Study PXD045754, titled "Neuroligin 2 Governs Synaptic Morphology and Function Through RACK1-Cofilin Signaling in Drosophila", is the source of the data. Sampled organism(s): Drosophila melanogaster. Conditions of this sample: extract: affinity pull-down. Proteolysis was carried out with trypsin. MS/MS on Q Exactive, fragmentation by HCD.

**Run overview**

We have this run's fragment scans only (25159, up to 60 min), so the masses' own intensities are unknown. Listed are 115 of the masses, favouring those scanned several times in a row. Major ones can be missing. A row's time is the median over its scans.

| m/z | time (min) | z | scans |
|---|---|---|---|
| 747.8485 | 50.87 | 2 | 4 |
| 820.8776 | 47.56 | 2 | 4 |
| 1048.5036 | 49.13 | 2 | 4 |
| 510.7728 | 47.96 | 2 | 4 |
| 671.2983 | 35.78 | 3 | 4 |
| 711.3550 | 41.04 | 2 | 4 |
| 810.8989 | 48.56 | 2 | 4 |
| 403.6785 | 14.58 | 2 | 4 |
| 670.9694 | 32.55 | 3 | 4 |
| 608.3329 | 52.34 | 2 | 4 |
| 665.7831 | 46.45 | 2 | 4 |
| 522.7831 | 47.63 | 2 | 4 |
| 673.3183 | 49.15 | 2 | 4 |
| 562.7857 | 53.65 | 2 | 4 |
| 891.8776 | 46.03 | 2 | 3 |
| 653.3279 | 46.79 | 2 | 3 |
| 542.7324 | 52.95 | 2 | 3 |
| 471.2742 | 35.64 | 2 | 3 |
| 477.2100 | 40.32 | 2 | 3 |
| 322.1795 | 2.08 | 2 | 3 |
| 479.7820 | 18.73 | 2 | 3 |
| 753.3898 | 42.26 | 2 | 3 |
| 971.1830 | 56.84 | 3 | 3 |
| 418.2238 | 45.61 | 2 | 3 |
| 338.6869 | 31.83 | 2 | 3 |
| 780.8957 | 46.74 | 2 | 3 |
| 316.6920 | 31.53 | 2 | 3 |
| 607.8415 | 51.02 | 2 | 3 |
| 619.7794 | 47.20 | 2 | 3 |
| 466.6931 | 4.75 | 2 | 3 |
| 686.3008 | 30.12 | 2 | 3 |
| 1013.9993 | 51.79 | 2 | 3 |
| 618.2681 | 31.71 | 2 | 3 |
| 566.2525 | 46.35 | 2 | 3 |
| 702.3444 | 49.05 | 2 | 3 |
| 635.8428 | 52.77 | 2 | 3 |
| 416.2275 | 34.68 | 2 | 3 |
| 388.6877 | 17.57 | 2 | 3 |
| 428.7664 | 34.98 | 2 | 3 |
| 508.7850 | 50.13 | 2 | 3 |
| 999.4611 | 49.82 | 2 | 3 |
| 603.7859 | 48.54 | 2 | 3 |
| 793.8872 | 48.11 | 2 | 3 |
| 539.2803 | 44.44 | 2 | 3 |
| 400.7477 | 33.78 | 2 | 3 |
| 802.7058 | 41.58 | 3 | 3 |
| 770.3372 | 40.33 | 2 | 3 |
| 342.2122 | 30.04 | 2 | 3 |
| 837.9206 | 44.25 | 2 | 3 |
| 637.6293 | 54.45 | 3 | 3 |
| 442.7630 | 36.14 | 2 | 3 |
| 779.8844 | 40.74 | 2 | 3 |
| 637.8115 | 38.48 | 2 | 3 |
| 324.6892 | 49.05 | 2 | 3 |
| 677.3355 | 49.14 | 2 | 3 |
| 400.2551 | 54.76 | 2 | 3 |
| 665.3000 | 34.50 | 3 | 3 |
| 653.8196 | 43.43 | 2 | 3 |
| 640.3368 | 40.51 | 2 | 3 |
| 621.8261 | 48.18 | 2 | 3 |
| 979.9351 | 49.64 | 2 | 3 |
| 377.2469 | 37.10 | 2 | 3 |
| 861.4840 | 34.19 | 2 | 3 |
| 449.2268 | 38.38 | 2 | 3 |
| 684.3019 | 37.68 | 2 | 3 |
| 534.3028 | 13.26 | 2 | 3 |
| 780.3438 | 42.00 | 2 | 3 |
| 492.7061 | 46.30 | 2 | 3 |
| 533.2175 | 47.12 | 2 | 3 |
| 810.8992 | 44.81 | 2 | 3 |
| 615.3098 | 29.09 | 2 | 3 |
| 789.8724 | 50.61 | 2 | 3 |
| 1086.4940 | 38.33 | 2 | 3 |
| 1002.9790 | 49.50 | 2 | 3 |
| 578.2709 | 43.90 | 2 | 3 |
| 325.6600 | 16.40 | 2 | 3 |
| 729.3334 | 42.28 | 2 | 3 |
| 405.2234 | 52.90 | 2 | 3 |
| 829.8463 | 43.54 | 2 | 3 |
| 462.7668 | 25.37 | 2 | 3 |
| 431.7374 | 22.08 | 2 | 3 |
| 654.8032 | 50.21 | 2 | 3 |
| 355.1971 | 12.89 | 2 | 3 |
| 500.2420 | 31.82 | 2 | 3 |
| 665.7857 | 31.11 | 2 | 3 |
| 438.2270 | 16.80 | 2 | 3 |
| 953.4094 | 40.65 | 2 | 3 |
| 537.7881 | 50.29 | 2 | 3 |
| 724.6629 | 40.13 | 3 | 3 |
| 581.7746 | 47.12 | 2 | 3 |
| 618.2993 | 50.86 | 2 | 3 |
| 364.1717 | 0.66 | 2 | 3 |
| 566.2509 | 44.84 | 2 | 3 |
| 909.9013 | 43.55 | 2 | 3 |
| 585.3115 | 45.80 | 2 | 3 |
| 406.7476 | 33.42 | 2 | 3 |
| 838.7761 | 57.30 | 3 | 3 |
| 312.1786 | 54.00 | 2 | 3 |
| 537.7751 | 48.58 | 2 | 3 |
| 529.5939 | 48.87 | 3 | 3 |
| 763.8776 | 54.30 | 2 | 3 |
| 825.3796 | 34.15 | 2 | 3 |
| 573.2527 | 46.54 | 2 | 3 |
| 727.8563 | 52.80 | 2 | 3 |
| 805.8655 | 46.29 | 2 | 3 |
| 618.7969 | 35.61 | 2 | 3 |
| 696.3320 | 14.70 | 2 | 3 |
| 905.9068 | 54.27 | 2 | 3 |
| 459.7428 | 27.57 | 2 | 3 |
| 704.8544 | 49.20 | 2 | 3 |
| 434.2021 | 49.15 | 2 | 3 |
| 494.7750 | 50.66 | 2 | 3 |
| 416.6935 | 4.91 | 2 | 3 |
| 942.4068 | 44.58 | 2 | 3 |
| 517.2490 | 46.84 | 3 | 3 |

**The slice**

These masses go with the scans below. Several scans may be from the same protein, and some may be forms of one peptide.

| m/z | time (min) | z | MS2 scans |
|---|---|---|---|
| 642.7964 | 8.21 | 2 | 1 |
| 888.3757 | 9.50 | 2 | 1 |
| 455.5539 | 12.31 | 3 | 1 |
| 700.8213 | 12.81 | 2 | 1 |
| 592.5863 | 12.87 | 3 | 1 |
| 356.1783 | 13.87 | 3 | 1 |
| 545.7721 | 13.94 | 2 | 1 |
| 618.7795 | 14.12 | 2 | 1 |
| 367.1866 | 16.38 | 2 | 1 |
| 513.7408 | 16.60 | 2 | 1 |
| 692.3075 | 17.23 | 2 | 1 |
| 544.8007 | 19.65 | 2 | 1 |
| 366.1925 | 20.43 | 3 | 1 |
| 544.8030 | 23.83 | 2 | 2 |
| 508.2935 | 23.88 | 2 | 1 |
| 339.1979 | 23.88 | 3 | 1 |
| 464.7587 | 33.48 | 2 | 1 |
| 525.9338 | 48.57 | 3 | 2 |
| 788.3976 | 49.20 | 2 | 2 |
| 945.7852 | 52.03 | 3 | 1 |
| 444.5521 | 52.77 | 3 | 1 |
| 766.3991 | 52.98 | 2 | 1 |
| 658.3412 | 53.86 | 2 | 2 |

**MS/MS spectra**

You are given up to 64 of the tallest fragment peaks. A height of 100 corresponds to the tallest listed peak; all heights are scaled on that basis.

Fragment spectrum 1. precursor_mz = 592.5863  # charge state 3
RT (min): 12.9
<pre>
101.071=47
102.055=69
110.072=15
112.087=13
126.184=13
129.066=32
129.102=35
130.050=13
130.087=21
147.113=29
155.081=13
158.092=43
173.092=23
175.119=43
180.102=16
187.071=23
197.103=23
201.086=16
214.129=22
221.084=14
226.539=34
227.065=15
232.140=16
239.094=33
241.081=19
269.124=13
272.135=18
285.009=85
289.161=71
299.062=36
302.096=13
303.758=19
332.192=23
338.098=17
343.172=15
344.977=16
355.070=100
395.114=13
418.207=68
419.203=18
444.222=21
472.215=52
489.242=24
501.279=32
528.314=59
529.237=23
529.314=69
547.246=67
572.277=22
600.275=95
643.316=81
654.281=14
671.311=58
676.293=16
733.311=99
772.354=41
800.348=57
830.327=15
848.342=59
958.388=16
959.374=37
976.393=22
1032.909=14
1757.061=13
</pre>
Proposed peptide: GREEQAEQDGEEEGGR (0.99)
Identified fragments: 733.311 = y7, 600.275 = b5, 643.316 = a6, 289.161 = y3, 102.055 = immonium E, 418.207 = y4, 547.246 = y5, 848.342 = y8, 671.311 = b6, 800.348 = b7, 472.215 = b4, 101.071 = immonium Q, 158.092 = y1-17, 175.119 = y1, 772.354 = a7, 959.374 = y9-17, 197.103 = b2-17, 529.237 = y5-18, 187.071 = internal GE, 173.092 = internal AE-28, 976.393 = y9, 572.277 = a5, 214.129 = b2, 444.222 = a4, 272.135 = y3-17, 232.140 = y2, 201.086 = internal AE, 958.388 = y9-18, 676.293 = y6, 830.327 = y8-18, 343.172 = b3, 654.281 = b6-17, 112.087 = immonium R-17, 302.096 = internal DGE

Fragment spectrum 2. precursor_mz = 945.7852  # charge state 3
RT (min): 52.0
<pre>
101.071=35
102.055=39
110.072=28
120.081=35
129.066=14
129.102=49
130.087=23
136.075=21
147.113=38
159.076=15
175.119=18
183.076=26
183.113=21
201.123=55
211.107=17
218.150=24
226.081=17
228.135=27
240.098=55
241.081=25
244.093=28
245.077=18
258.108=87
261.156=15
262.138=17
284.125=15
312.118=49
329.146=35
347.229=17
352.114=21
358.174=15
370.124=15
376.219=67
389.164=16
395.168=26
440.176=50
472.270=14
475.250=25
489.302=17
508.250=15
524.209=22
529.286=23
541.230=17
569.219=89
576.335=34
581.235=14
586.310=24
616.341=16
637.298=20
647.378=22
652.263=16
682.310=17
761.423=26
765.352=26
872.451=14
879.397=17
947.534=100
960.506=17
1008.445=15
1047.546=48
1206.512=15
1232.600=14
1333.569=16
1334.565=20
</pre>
Proposed peptide: (pyro)-QAEQELADAHEQLNEVSAQNASISAAK (0.99)
Identified fragments: 569.219 = b5, 258.108 = internal ADA, 376.219 = y4, 201.123 = y2-17, 440.176 = b4, 129.102 = y1-18, 312.118 = b3, 1047.546 = y11, 102.055 = immonium E, 147.113 = y1, 101.071 = immonium Q, 329.146 = internal AEQ, 576.335 = y6, 110.072 = immonium H, 395.168 = internal HEQ, 761.423 = y8, 183.076 = b2, 218.150 = y2, 130.087 = y1-17, 647.378 = y7, 1334.565 = b12 isotope, 489.302 = y5, 960.506 = y10, 682.310 = b6, 1333.569 = b12, 508.250 = internal HEQL, 284.125 = a3, 872.451 = y9-17, 472.270 = y5-17

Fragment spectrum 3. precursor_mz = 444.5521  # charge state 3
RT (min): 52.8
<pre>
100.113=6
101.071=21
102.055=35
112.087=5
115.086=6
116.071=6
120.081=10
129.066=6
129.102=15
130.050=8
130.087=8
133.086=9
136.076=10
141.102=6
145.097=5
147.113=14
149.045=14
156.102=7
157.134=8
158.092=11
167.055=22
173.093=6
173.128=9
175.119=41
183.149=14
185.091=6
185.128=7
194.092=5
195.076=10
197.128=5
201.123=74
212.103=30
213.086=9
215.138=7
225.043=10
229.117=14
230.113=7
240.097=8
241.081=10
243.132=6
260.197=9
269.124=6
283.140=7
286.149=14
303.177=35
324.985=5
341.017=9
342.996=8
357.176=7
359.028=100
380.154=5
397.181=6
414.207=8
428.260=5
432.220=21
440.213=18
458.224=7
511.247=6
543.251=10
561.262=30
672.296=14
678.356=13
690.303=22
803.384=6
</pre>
Proposed peptide: DIQTALEEEQR (0.99)
Identified fragments: 201.123 = a2, 175.119 = y1, 102.055 = immonium E, 303.177 = y2, 561.262 = y4, 690.303 = y5, 432.220 = y3, 101.071 = immonium Q, 440.213 = b4-18, 229.117 = b2, 286.149 = y2-17, 672.296 = y5-18, 158.092 = y1-17, 543.251 = y4-18, 414.207 = y3-18, 458.224 = b4, 357.176 = b3, 511.247 = b5-18, 803.384 = y6, 112.087 = immonium R-17

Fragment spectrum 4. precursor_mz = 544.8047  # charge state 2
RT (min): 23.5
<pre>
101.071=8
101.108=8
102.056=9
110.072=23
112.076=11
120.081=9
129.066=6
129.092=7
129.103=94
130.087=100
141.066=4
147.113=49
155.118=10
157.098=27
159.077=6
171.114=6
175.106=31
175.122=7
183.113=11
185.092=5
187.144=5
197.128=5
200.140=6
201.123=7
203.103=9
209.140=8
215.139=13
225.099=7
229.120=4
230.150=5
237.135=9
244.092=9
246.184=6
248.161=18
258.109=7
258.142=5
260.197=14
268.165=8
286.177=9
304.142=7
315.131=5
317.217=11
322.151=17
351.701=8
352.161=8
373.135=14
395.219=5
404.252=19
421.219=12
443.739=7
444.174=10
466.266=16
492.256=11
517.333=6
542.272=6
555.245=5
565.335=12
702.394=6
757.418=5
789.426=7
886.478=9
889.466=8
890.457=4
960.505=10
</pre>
Proposed peptide: KADQEISGLK (0.90)
Identified fragments: 130.087 = y1-17, 129.103 = y1-18, 147.113 = y1, 404.252 = y4, 373.135 = internal DQE, 260.197 = y2, 183.113 = b2-17, 317.217 = y3, 960.505 = y9, 444.174 = internal ADQE, 102.056 = immonium E, 101.108 = a1, 101.071 = immonium Q, 889.466 = y8, 517.333 = y5, 200.140 = b2, 757.418 = y7-17, 315.131 = internal ADQ, 555.245 = b5-17

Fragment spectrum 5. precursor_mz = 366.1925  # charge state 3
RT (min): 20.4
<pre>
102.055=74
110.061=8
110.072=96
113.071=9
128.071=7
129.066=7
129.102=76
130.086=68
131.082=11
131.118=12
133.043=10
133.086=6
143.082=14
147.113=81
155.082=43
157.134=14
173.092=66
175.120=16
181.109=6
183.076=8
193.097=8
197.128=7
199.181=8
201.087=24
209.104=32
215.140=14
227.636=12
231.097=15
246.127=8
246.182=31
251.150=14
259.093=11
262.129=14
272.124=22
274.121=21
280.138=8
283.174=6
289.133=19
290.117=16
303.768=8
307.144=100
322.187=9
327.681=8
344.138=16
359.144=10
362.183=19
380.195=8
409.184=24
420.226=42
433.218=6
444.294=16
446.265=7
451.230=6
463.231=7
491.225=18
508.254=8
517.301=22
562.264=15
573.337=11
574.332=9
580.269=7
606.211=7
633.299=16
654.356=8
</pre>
Proposed peptide: AEELHAAEVK (0.99)
Identified fragments: 110.072 = immonium H, 147.113 = y1, 129.102 = y1-18, 102.055 = immonium E, 130.086 = y1-17, 173.092 = a2, 246.182 = y2, 201.087 = b2, 409.184 = internal HAAE, 517.301 = y5, 272.124 = internal AAE, 362.183 = internal ELH-18, 633.299 = b6-18, 562.264 = b5-18, 322.187 = internal LHA, 380.195 = internal ELH, 654.356 = y6, 183.076 = b2-18, 327.681 = y6(2+), 280.138 = internal HAA, 446.265 = y4, 580.269 = b5, 451.230 = internal ELHA

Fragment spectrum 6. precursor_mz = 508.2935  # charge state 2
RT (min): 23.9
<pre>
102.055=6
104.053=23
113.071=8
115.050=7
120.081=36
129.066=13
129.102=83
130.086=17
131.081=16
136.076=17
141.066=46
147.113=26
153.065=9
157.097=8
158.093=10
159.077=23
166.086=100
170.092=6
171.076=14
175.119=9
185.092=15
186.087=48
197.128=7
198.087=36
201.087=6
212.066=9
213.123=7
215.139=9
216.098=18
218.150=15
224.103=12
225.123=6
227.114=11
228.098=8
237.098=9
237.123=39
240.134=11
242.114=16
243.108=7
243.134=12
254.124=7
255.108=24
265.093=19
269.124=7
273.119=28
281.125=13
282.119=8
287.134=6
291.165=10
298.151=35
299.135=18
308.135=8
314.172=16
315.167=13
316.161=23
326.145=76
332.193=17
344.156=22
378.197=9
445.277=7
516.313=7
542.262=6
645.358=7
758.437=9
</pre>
Proposed peptide: KELEALNAK (0.90)
Identified fragments: 129.102 = y1-18, 147.113 = y1, 332.193 = y3, 130.086 = y1-17, 218.150 = y2, 315.167 = y3-17, 240.134 = b2-18, 758.437 = y7, 516.313 = y5, 645.358 = y6, 445.277 = y4, 102.055 = immonium E

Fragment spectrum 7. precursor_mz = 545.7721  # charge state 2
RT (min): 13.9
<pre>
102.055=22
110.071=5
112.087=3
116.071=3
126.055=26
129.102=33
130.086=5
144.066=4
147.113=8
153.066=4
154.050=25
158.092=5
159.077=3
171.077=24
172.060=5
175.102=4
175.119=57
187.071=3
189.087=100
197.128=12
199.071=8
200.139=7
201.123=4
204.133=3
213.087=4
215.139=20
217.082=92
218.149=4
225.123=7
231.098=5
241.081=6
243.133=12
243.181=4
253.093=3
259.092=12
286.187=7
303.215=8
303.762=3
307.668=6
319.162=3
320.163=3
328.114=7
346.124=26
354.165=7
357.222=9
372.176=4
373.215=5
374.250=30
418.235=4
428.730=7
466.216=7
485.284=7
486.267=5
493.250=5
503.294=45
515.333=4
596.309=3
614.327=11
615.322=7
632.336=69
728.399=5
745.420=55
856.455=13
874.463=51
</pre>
Proposed peptide: SEELEEAKR (0.99)
Identified fragments: 189.087 = a2, 217.082 = b2, 632.336 = y5, 175.119 = y1, 745.420 = y6, 874.463 = y7, 503.294 = y4, 374.250 = y3, 346.124 = b3, 102.055 = immonium E, 215.139 = internal EL-28, 856.455 = y7-18, 243.133 = internal EL, 259.092 = internal EE, 614.327 = y5-18, 357.222 = y3-17, 199.071 = b2-18, 303.215 = y2, 328.114 = b3-18, 286.187 = y2-17, 225.123 = internal EL-18, 354.165 = internal EEL-18, 428.730 = y7-18(2+), 485.284 = y4-18, 200.139 = internal AK, 241.081 = internal EE-18, 307.668 = y5-18(2+), 231.098 = internal EE-28, 373.215 = y6(2+), 486.267 = y4-17, 158.092 = y1-17, 728.399 = y6-17, 493.250 = y8-18(2+), 372.176 = internal EEL, 112.087 = immonium R-17

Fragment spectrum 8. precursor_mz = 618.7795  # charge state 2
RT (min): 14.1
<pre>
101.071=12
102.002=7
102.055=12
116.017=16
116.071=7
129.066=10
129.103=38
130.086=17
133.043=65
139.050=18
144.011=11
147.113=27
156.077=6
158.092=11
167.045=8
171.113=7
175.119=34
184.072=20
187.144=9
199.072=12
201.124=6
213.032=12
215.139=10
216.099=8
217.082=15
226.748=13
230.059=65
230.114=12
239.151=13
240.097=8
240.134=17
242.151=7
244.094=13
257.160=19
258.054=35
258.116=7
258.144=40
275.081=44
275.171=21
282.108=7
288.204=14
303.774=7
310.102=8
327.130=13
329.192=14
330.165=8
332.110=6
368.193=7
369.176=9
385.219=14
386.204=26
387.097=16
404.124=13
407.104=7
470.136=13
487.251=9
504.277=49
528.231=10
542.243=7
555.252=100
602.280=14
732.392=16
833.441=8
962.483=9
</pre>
Proposed peptide: C(cam)NETLDTQQK (0.99)
Identified fragments: 133.043 = a1, 504.277 = y4, 275.081 = b2, 258.144 = y2-17, 129.103 = y1-18, 258.054 = b2-17, 147.113 = y1, 386.204 = y3-17, 275.171 = y2, 257.160 = y2-18, 130.086 = y1-17, 732.392 = y6, 387.097 = b3-17, 602.280 = y5-17, 385.219 = y3-18, 404.124 = b3, 101.071 = immonium Q, 102.055 = immonium E, 487.251 = y4-17, 962.483 = y8, 833.441 = y7, 330.165 = internal TLD

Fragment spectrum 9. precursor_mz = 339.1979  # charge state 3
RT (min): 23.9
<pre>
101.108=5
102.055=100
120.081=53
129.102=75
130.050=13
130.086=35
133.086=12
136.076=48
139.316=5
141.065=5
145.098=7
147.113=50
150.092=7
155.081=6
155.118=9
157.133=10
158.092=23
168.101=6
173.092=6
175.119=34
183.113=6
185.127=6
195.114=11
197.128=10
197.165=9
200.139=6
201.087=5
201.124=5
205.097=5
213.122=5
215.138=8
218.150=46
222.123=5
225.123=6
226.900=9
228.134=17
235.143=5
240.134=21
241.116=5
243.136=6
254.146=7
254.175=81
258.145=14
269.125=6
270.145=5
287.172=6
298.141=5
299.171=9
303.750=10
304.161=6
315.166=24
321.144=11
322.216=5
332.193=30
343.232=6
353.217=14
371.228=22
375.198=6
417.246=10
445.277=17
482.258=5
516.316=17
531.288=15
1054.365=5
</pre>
The same neutral mass as scan 6, in a different charge state and at about the same time. Shared peaks include that scan's y1, y2, y3, y4 and y5.
Proposed peptide: KELEALNAK (0.99)
Identified fragments: 102.055 = immonium E, 129.102 = y1-18, 147.113 = y1, 218.150 = y2, 130.086 = y1-17, 332.193 = y3, 315.166 = y3-17, 371.228 = b3, 240.134 = b2-18, 445.277 = y4, 516.316 = y5, 258.145 = b2, 353.217 = b3-18, 299.171 = internal ALN, 343.232 = a3, 200.139 = y2-18, 201.124 = y2-17, 241.116 = b2-17, 101.108 = a1, 482.258 = b4-18

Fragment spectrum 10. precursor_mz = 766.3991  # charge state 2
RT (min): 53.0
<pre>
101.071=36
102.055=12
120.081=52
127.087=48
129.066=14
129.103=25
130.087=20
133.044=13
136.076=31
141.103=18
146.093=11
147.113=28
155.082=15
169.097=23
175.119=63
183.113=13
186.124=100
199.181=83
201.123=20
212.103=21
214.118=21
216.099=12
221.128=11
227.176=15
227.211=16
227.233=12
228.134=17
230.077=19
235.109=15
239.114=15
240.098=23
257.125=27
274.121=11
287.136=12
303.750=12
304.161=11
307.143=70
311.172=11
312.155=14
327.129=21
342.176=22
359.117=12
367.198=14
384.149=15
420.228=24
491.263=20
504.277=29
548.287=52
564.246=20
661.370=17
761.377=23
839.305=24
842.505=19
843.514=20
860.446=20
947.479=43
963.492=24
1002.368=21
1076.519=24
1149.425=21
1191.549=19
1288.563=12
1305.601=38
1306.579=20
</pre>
Proposed peptide: NVQQVTNSIGALC(cam)K (0.99)
Identified fragments: 186.124 = a2, 307.143 = y2, 548.287 = y5, 101.071 = immonium Q, 147.113 = y1, 129.103 = y1-18, 420.228 = y3, 963.492 = y9, 342.176 = b3, 214.118 = b2, 130.087 = y1-17, 491.263 = y4, 661.370 = y6, 133.044 = immonium C(cam)
Another precursor seems to contribute: IINDESVQESLER, charge 2, m/z 766.38; its peaks: 175.119 = y1, 227.176 = b2, 304.161 = y2, 504.277 = y4, 761.377 = y6, 860.446 = y7, 947.479 = y8, 1076.519 = y9, 1191.549 = y10

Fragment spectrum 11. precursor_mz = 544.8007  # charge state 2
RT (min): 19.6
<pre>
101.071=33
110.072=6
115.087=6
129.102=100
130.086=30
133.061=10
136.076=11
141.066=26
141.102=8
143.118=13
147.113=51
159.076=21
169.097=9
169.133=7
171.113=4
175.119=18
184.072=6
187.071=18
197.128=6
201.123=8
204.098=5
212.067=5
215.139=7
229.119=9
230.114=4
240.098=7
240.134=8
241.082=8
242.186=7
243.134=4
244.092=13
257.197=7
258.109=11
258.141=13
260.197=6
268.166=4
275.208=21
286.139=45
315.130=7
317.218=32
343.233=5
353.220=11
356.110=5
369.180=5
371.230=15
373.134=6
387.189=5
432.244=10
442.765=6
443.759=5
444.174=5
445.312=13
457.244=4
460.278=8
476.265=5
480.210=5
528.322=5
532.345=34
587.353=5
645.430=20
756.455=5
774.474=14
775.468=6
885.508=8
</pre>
Proposed peptide: ADQEISGLKK (0.99)
Identified fragments: 129.102 = y1-18, 147.113 = y1, 532.345 = y5, 101.071 = immonium Q, 130.086 = y1-17, 159.076 = a2, 275.208 = y2, 645.430 = y6, 187.071 = b2, 371.230 = internal ISGL, 774.474 = y7, 445.312 = y4, 885.508 = y8-17, 315.130 = b3, 257.197 = y2-18, 373.134 = internal DQE, 442.765 = y8-18(2+), 444.174 = b4, 756.455 = y7-18, 387.189 = internal EISG

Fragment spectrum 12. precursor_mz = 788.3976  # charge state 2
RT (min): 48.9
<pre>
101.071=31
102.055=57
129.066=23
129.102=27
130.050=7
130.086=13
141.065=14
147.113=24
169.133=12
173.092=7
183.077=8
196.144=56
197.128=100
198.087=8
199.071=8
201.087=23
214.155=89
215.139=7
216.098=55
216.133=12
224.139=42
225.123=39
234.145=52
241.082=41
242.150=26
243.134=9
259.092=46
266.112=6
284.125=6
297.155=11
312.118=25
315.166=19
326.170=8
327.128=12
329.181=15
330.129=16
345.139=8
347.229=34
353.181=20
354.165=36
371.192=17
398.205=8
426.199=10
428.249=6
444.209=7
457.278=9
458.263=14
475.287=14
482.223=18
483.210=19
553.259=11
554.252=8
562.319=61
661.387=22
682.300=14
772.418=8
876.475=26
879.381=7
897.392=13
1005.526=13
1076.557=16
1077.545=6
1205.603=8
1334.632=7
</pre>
Proposed peptide: QLEEAESQVSQLSK (0.99)
Identified fragments: 214.155 = a2, 562.319 = y5, 102.055 = immonium E, 216.098 = internal SQ, 234.145 = y2, 259.092 = internal EE, 224.139 = b2-18, 241.082 = internal EE-18, 225.123 = b2-17, 354.165 = b3-17, 347.229 = y3, 101.071 = a1, 129.102 = y1-18, 876.475 = y8, 242.150 = b2, 312.118 = internal EEA-18, 147.113 = y1, 201.087 = internal EA, 661.387 = y6, 353.181 = b3-18, 315.166 = internal SQV, 483.210 = b4-17, 482.223 = b4-18, 371.192 = b3, 1076.557 = y10, 330.129 = internal EEA, 329.181 = internal SQL, 682.300 = b6-18, 475.287 = y4, 458.263 = y4-17, 1005.526 = y9, 897.392 = b8-18, 130.086 = y1-17, 216.133 = y2-18, 327.128 = internal ESQ-18, 297.155 = internal SQV-18, 553.259 = b5-18, 243.134 = internal LE, 457.278 = y4-18, 183.077 = internal EA-18, 345.139 = internal ESQ, 1205.603 = y11, 772.418 = y7-17, 198.087 = internal SQ-18, 215.139 = internal LE-28, 444.209 = internal ESQV, 173.092 = internal EA-28, 1334.632 = y12, 428.249 = internal VSQL

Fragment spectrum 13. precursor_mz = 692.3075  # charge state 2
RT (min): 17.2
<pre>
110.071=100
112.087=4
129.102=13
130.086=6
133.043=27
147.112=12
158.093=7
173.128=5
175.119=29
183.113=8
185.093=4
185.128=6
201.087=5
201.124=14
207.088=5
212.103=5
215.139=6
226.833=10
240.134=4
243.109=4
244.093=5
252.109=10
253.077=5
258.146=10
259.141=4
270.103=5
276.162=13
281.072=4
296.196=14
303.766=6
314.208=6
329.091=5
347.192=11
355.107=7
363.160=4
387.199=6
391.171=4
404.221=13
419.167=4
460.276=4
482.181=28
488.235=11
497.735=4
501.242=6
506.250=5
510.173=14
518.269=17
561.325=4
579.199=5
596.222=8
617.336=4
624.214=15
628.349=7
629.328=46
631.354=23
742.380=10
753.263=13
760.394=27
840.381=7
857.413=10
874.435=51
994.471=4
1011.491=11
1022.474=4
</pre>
Proposed peptide: (pyro)-QTC(cam)HNELNQTR (0.99)
Identified fragments: 110.071 = immonium H, 874.435 = y7, 175.119 = y1, 482.181 = b8-17(2+), 760.394 = y6, 133.043 = immonium C(cam), 631.354 = y5, 518.269 = y4, 624.214 = b5, 510.173 = b4, 404.221 = y3, 276.162 = y2, 753.263 = b6, 1011.491 = y8, 742.380 = y6-18, 857.413 = y7-17, 252.109 = internal HN, 596.222 = a5, 158.093 = y1-17, 355.107 = b3-18, 387.199 = y3-17, 501.242 = y4-17, 244.093 = internal NE, 506.250 = y8(2+), 994.471 = y8-17, 185.093 = a2, 497.735 = y8-17(2+), 112.087 = immonium R-17, 243.109 = internal NQ, 259.141 = y2-17

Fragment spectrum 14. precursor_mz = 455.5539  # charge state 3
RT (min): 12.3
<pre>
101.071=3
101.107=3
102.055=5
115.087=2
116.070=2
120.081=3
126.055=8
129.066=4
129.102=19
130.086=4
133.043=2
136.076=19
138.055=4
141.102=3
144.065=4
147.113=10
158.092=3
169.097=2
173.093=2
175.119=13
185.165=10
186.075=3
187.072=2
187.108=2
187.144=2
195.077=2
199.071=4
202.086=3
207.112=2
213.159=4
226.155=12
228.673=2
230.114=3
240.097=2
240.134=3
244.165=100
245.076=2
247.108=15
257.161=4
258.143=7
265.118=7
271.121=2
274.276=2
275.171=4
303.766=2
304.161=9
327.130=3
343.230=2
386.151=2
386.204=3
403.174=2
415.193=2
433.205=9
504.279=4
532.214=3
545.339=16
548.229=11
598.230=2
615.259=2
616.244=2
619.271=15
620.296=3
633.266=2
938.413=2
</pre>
Against scan 8, this peptide measures about 128.10 Da heavier. The peaks in common include scan 8's y1, y2 and y4. Shifted by that mass: that scan's b2 to 403.174 (b3 here), b3 to 532.214 (b4 here).
Proposed peptide: KC(cam)NETLDTQQK (0.90)
Identified fragments: 129.102 = y1-18, 147.113 = y1, 258.143 = y2-17, 102.055 = immonium E, 130.086 = y1-17, 275.171 = y2, 257.161 = y2-18, 504.279 = y4, 101.071 = immonium Q, 532.214 = b4, 386.204 = y3-17, 101.107 = a1, 403.174 = b3, 133.043 = immonium C(cam), 386.151 = b3-17, 615.259 = b5-18, 633.266 = b5, 616.244 = b5-17, 271.121 = b2-18

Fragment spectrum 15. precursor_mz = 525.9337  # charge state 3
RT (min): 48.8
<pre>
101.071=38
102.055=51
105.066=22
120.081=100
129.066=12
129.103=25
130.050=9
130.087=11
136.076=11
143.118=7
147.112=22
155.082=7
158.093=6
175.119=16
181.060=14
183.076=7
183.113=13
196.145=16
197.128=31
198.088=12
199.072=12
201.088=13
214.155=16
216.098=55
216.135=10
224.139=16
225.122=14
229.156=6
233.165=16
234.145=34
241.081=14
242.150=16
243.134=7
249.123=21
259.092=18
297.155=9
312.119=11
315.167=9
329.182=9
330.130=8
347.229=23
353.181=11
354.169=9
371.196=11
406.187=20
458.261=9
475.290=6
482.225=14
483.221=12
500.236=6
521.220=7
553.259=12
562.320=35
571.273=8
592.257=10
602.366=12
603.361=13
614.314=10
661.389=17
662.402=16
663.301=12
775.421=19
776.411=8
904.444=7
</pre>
Same neutral mass as scan 12, in a different charge state and at about the same time. Recurring here: that scan's b2, b3, y1, y2, y3, y4, y5 and y6.
Proposed peptide: QLEEAESQVSQLSK (0.99)
Identified fragments: 102.055 = immonium E, 101.071 = a1, 562.320 = y5, 234.145 = y2, 129.103 = y1-18, 347.229 = y3, 147.112 = y1, 661.389 = y6, 214.155 = a2, 242.150 = b2, 224.139 = b2-18, 225.122 = b2-17, 482.225 = b4-18, 553.259 = b5-18, 130.087 = y1-17, 312.119 = internal EEA-18, 353.181 = b3-18, 371.196 = b3, 216.135 = y2-18, 354.169 = b3-17, 297.155 = internal SQV-18, 329.182 = internal SQL, 458.261 = y4-17, 315.167 = internal SQV, 330.130 = internal EEA, 571.273 = b5, 500.236 = b4, 475.290 = y4

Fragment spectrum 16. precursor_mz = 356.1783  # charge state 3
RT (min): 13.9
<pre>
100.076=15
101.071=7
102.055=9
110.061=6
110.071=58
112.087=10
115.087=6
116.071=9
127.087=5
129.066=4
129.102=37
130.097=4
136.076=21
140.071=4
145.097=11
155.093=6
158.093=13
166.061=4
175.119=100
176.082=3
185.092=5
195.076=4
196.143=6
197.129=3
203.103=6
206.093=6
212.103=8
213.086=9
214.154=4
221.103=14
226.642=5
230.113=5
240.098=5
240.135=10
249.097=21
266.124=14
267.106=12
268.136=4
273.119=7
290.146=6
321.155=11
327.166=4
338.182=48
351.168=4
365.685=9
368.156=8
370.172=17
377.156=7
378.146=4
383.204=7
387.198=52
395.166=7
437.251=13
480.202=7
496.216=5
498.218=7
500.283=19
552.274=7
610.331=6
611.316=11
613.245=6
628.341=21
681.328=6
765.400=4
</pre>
Proposed peptide: QEKEDVYR (0.99)
Identified fragments: 175.119 = y1, 338.182 = y2, 136.076 = immonium Y, 437.251 = y3, 158.093 = y1-17, 321.155 = y2-17, 112.087 = immonium R-17, 102.055 = immonium E, 498.218 = b4-17, 552.274 = y4, 101.071 = a1, 613.245 = b5-17, 185.092 = b3-17(2+), 230.113 = a2, 240.098 = b2-18

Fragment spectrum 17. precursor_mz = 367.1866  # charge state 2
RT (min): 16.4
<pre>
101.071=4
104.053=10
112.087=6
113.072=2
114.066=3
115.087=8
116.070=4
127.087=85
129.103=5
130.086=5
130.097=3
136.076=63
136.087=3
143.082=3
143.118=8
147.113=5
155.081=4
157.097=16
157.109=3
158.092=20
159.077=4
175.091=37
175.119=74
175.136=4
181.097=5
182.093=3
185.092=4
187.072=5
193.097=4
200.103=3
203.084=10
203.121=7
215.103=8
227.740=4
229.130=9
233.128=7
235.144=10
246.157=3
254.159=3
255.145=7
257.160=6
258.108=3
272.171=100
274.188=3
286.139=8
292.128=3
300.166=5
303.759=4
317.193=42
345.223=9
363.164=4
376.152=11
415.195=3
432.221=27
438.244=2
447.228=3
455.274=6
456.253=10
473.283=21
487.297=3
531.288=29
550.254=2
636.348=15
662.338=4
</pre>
Proposed peptide: AMVDAAR (0.99)
Identified fragments: 175.119 = y1, 317.193 = y3, 175.091 = a2, 531.288 = y5, 432.221 = y4, 158.092 = y1-17, 104.053 = immonium M, 203.084 = b2, 229.130 = y2-17, 286.139 = internal VDA, 112.087 = immonium R-17, 300.166 = y3-17, 662.338 = y6, 246.157 = y2, 415.195 = y4-17, 258.108 = internal DAA, 157.109 = y1-18

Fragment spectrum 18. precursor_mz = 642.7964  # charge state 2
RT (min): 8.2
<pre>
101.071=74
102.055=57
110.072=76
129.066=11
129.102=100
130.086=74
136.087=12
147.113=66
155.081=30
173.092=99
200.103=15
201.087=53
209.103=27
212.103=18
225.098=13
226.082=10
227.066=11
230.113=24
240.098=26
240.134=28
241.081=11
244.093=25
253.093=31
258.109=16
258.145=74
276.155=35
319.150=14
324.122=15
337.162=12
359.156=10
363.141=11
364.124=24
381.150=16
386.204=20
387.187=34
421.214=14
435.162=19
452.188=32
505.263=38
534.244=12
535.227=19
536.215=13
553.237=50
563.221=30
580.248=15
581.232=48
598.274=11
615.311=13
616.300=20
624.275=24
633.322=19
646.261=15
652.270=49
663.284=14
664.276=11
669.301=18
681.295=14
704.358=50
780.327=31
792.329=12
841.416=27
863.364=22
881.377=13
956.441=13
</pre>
Proposed peptide: AEQDHAQTQEK (0.99)
Identified fragments: 129.102 = y1-18, 173.092 = a2, 110.072 = immonium H, 130.086 = y1-17, 101.071 = immonium Q, 258.145 = y2-18, 147.113 = y1, 102.055 = immonium E, 201.087 = b2, 553.237 = a5, 704.358 = y6, 652.270 = b6, 581.232 = b5, 505.263 = y4, 276.155 = y2, 387.187 = y3-17, 452.188 = internal QDHA, 780.327 = b7, 253.093 = internal DH, 563.221 = b5-18, 841.416 = y7, 209.103 = internal HA, 240.098 = internal EQ-18, 244.093 = internal QD, 624.275 = a6, 230.113 = internal QT, 863.364 = b8-18, 386.204 = y3-18, 616.300 = y5-17, 633.322 = y5, 212.103 = internal QT-18, 258.109 = internal EQ, 381.150 = internal QDH, 200.103 = internal AQ, 421.214 = y7(2+), 956.441 = y8, 881.377 = b8, 225.098 = internal DH-28, 615.311 = y5-18, 534.244 = y9-17(2+), 337.162 = internal HAQ, 598.274 = y10-18(2+), 359.156 = internal TQE

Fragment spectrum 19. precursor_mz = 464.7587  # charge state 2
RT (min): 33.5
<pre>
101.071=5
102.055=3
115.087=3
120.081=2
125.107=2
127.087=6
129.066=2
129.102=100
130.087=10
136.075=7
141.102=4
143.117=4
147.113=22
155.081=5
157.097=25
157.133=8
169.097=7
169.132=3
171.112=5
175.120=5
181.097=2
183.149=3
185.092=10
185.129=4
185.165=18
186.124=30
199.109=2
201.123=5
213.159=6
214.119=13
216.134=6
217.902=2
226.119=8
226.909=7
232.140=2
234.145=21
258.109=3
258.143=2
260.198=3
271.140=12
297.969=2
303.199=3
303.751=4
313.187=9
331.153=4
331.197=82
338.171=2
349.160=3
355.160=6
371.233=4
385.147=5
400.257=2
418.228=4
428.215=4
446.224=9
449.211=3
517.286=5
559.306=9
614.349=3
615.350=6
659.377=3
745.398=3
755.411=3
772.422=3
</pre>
Proposed peptide: GVNVLDPSK (0.99)
Identified fragments: 129.102 = a2, 331.197 = y3, 186.124 = internal VN-28, 157.097 = b2, 147.113 = y1, 234.145 = y2, 185.165 = internal VL-28, 214.119 = internal VN, 271.140 = b3, 130.087 = y1-17, 185.092 = internal PS, 559.306 = y5, 313.187 = y3-18, 446.224 = y4, 216.134 = y2-18, 213.159 = internal VL, 428.215 = y4-18, 772.422 = y7

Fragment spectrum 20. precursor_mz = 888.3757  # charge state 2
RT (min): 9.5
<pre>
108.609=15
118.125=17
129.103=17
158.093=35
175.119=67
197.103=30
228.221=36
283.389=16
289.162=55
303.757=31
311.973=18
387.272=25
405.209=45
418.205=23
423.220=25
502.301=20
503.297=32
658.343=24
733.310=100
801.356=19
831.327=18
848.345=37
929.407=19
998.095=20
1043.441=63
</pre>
The same neutral mass as scan 1, at another charge, but 3 min earlier. Recurring here: that scan's y1, y3, y4, y7 and y8.
Proposed peptide: GREEQAEQDGEEEGGR (0.90)
Identified fragments: 733.310 = y7, 175.119 = y1, 1043.441 = b9, 289.162 = y3, 848.345 = y8, 158.093 = y1-17, 197.103 = b2-17, 418.205 = y4

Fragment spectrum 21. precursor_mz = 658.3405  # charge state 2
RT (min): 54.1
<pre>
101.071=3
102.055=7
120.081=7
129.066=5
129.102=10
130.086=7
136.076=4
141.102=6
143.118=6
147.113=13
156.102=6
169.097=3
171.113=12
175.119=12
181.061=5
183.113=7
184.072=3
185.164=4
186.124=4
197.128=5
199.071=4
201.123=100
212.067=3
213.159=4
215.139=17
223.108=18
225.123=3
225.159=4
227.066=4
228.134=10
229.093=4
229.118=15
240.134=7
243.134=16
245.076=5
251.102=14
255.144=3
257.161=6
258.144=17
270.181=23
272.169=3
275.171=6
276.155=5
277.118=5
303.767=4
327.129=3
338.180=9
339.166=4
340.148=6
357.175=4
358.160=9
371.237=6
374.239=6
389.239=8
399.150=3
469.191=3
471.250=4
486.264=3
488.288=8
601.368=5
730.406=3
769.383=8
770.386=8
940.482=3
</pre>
Proposed peptide: DIEDLELNVQK (0.99)
Identified fragments: 201.123 = a2, 258.144 = y2-17, 229.118 = b2, 147.113 = y1, 129.102 = y1-18, 358.160 = b3, 102.055 = immonium E, 130.086 = y1-17, 257.161 = y2-18, 275.171 = y2, 374.239 = y3, 340.148 = b3-18, 601.368 = y5, 357.175 = internal ELN, 339.166 = internal ELN-18, 471.250 = y4-17, 730.406 = y6, 101.071 = immonium Q

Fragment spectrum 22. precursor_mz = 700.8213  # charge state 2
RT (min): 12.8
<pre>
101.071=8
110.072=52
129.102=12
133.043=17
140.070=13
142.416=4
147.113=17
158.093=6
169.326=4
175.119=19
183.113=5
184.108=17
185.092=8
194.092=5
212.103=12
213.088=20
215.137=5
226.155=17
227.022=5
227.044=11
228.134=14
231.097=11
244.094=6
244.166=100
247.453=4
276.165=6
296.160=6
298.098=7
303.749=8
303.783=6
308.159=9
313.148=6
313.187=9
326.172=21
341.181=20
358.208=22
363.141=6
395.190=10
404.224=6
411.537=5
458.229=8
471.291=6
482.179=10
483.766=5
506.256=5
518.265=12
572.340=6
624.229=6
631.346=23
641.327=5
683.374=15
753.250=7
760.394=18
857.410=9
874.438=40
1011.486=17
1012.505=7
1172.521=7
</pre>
Compared with scan 13, this peptide measures about 17.03 Da heavier. The peaks in common include that scan's y2, y3, y4, y5, y6, y7, y8 and y8(2+).
Proposed peptide: QTC(cam)HNELNQTR (0.99)
Identified fragments: 110.072 = immonium H, 874.438 = y7, 631.346 = y5, 213.088 = b2-17, 175.119 = y1, 760.394 = y6, 1011.486 = y8, 133.043 = immonium C(cam), 212.103 = b2-18, 518.265 = y4, 857.410 = y7-17, 101.071 = a1, 753.250 = b6-17, 158.093 = y1-17, 404.224 = y3, 276.165 = y2, 624.229 = b5-17, 506.256 = y8(2+)

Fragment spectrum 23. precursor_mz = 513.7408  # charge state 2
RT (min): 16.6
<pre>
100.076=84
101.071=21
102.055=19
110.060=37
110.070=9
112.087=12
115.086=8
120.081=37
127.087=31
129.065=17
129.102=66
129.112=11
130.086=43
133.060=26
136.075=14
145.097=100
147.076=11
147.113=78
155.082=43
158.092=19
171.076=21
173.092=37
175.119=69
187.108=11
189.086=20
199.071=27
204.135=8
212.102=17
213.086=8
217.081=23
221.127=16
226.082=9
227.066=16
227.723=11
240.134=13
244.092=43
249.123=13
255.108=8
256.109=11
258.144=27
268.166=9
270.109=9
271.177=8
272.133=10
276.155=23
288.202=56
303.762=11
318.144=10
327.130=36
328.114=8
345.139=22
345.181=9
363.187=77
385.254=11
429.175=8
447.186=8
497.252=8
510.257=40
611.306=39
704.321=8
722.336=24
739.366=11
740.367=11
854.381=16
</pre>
Proposed peptide: ATDQTFSEK (0.99)
Identified fragments: 145.097 = a2, 147.113 = y1, 363.187 = y3, 129.102 = y1-18, 130.086 = y1-17, 155.082 = b2-18, 510.257 = y4, 611.306 = y5, 173.092 = b2, 120.081 = immonium F, 327.130 = internal TDQ-18, 258.144 = y2-18, 722.336 = y6-17, 276.155 = y2, 345.139 = internal TDQ, 101.071 = immonium Q, 102.055 = immonium E, 854.381 = y7, 739.366 = y6, 270.109 = b3-18, 345.181 = y3-18

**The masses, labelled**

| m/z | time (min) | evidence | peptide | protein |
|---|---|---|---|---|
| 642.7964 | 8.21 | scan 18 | AEQDHAQTQEK | Mhc |
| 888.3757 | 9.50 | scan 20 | GREEQAEQDGEEEGGR | Mhc |
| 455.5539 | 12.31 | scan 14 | KC(cam)NETLDTQQK | Mhc |
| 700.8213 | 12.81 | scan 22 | QTC(cam)HNELNQTR | Mhc |
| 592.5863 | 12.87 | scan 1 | GREEQAEQDGEEEGGR | Mhc |
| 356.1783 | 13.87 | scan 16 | QEKEDVYR | Mhc |
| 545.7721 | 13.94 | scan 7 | SEELEEAKR | Mhc |
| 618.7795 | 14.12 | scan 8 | C(cam)NETLDTQQK | Mhc |
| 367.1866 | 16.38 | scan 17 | AMVDAAR | Mhc |
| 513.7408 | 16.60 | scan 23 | ATDQTFSEK | Mhc |
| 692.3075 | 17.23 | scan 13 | (pyro)-QTC(cam)HNELNQTR | Mhc |
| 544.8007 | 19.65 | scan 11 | ADQEISGLKK | Mhc |
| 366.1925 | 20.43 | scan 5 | AEELHAAEVK | Mhc |
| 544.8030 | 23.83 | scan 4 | KADQEISGLK | Mhc |
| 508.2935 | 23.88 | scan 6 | KELEALNAK | Mhc |
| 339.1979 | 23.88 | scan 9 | KELEALNAK | Mhc |
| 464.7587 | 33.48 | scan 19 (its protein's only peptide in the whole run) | GVNVLDPSK | cPges (rests on one peptide) |
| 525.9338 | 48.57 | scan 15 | QLEEAESQVSQLSK | Mhc |
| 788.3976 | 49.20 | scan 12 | QLEEAESQVSQLSK | Mhc |
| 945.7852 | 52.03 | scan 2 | (pyro)-QAEQELADAHEQLNEVSAQNASISAAK | Mhc |
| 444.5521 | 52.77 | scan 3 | DIQTALEEEQR | Mhc |
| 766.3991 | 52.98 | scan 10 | NVQQVTNSIGALC(cam)K | Mhc |
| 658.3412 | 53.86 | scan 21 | DIEDLELNVQK | Mhc |

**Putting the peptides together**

- Scans 1, 2, 3, 4, 5, 6, 7, 8, 9, 10, 11, 12, 13, 14, 15, 16, 17, 18, 20, 21, 22 and 23: 18 peptides of Myosin heavy chain, muscle (Mhc, P05661). These scans cover residues 343-350, 367-382, 415-428, 441-451, 542-550, 858-867, 870-878, 941-962, 1221-1231, 1289-1302, 1382-1390, 1651-1661, 1700-1726, 1757-1763 and 1770-1780 of its 1962 residues.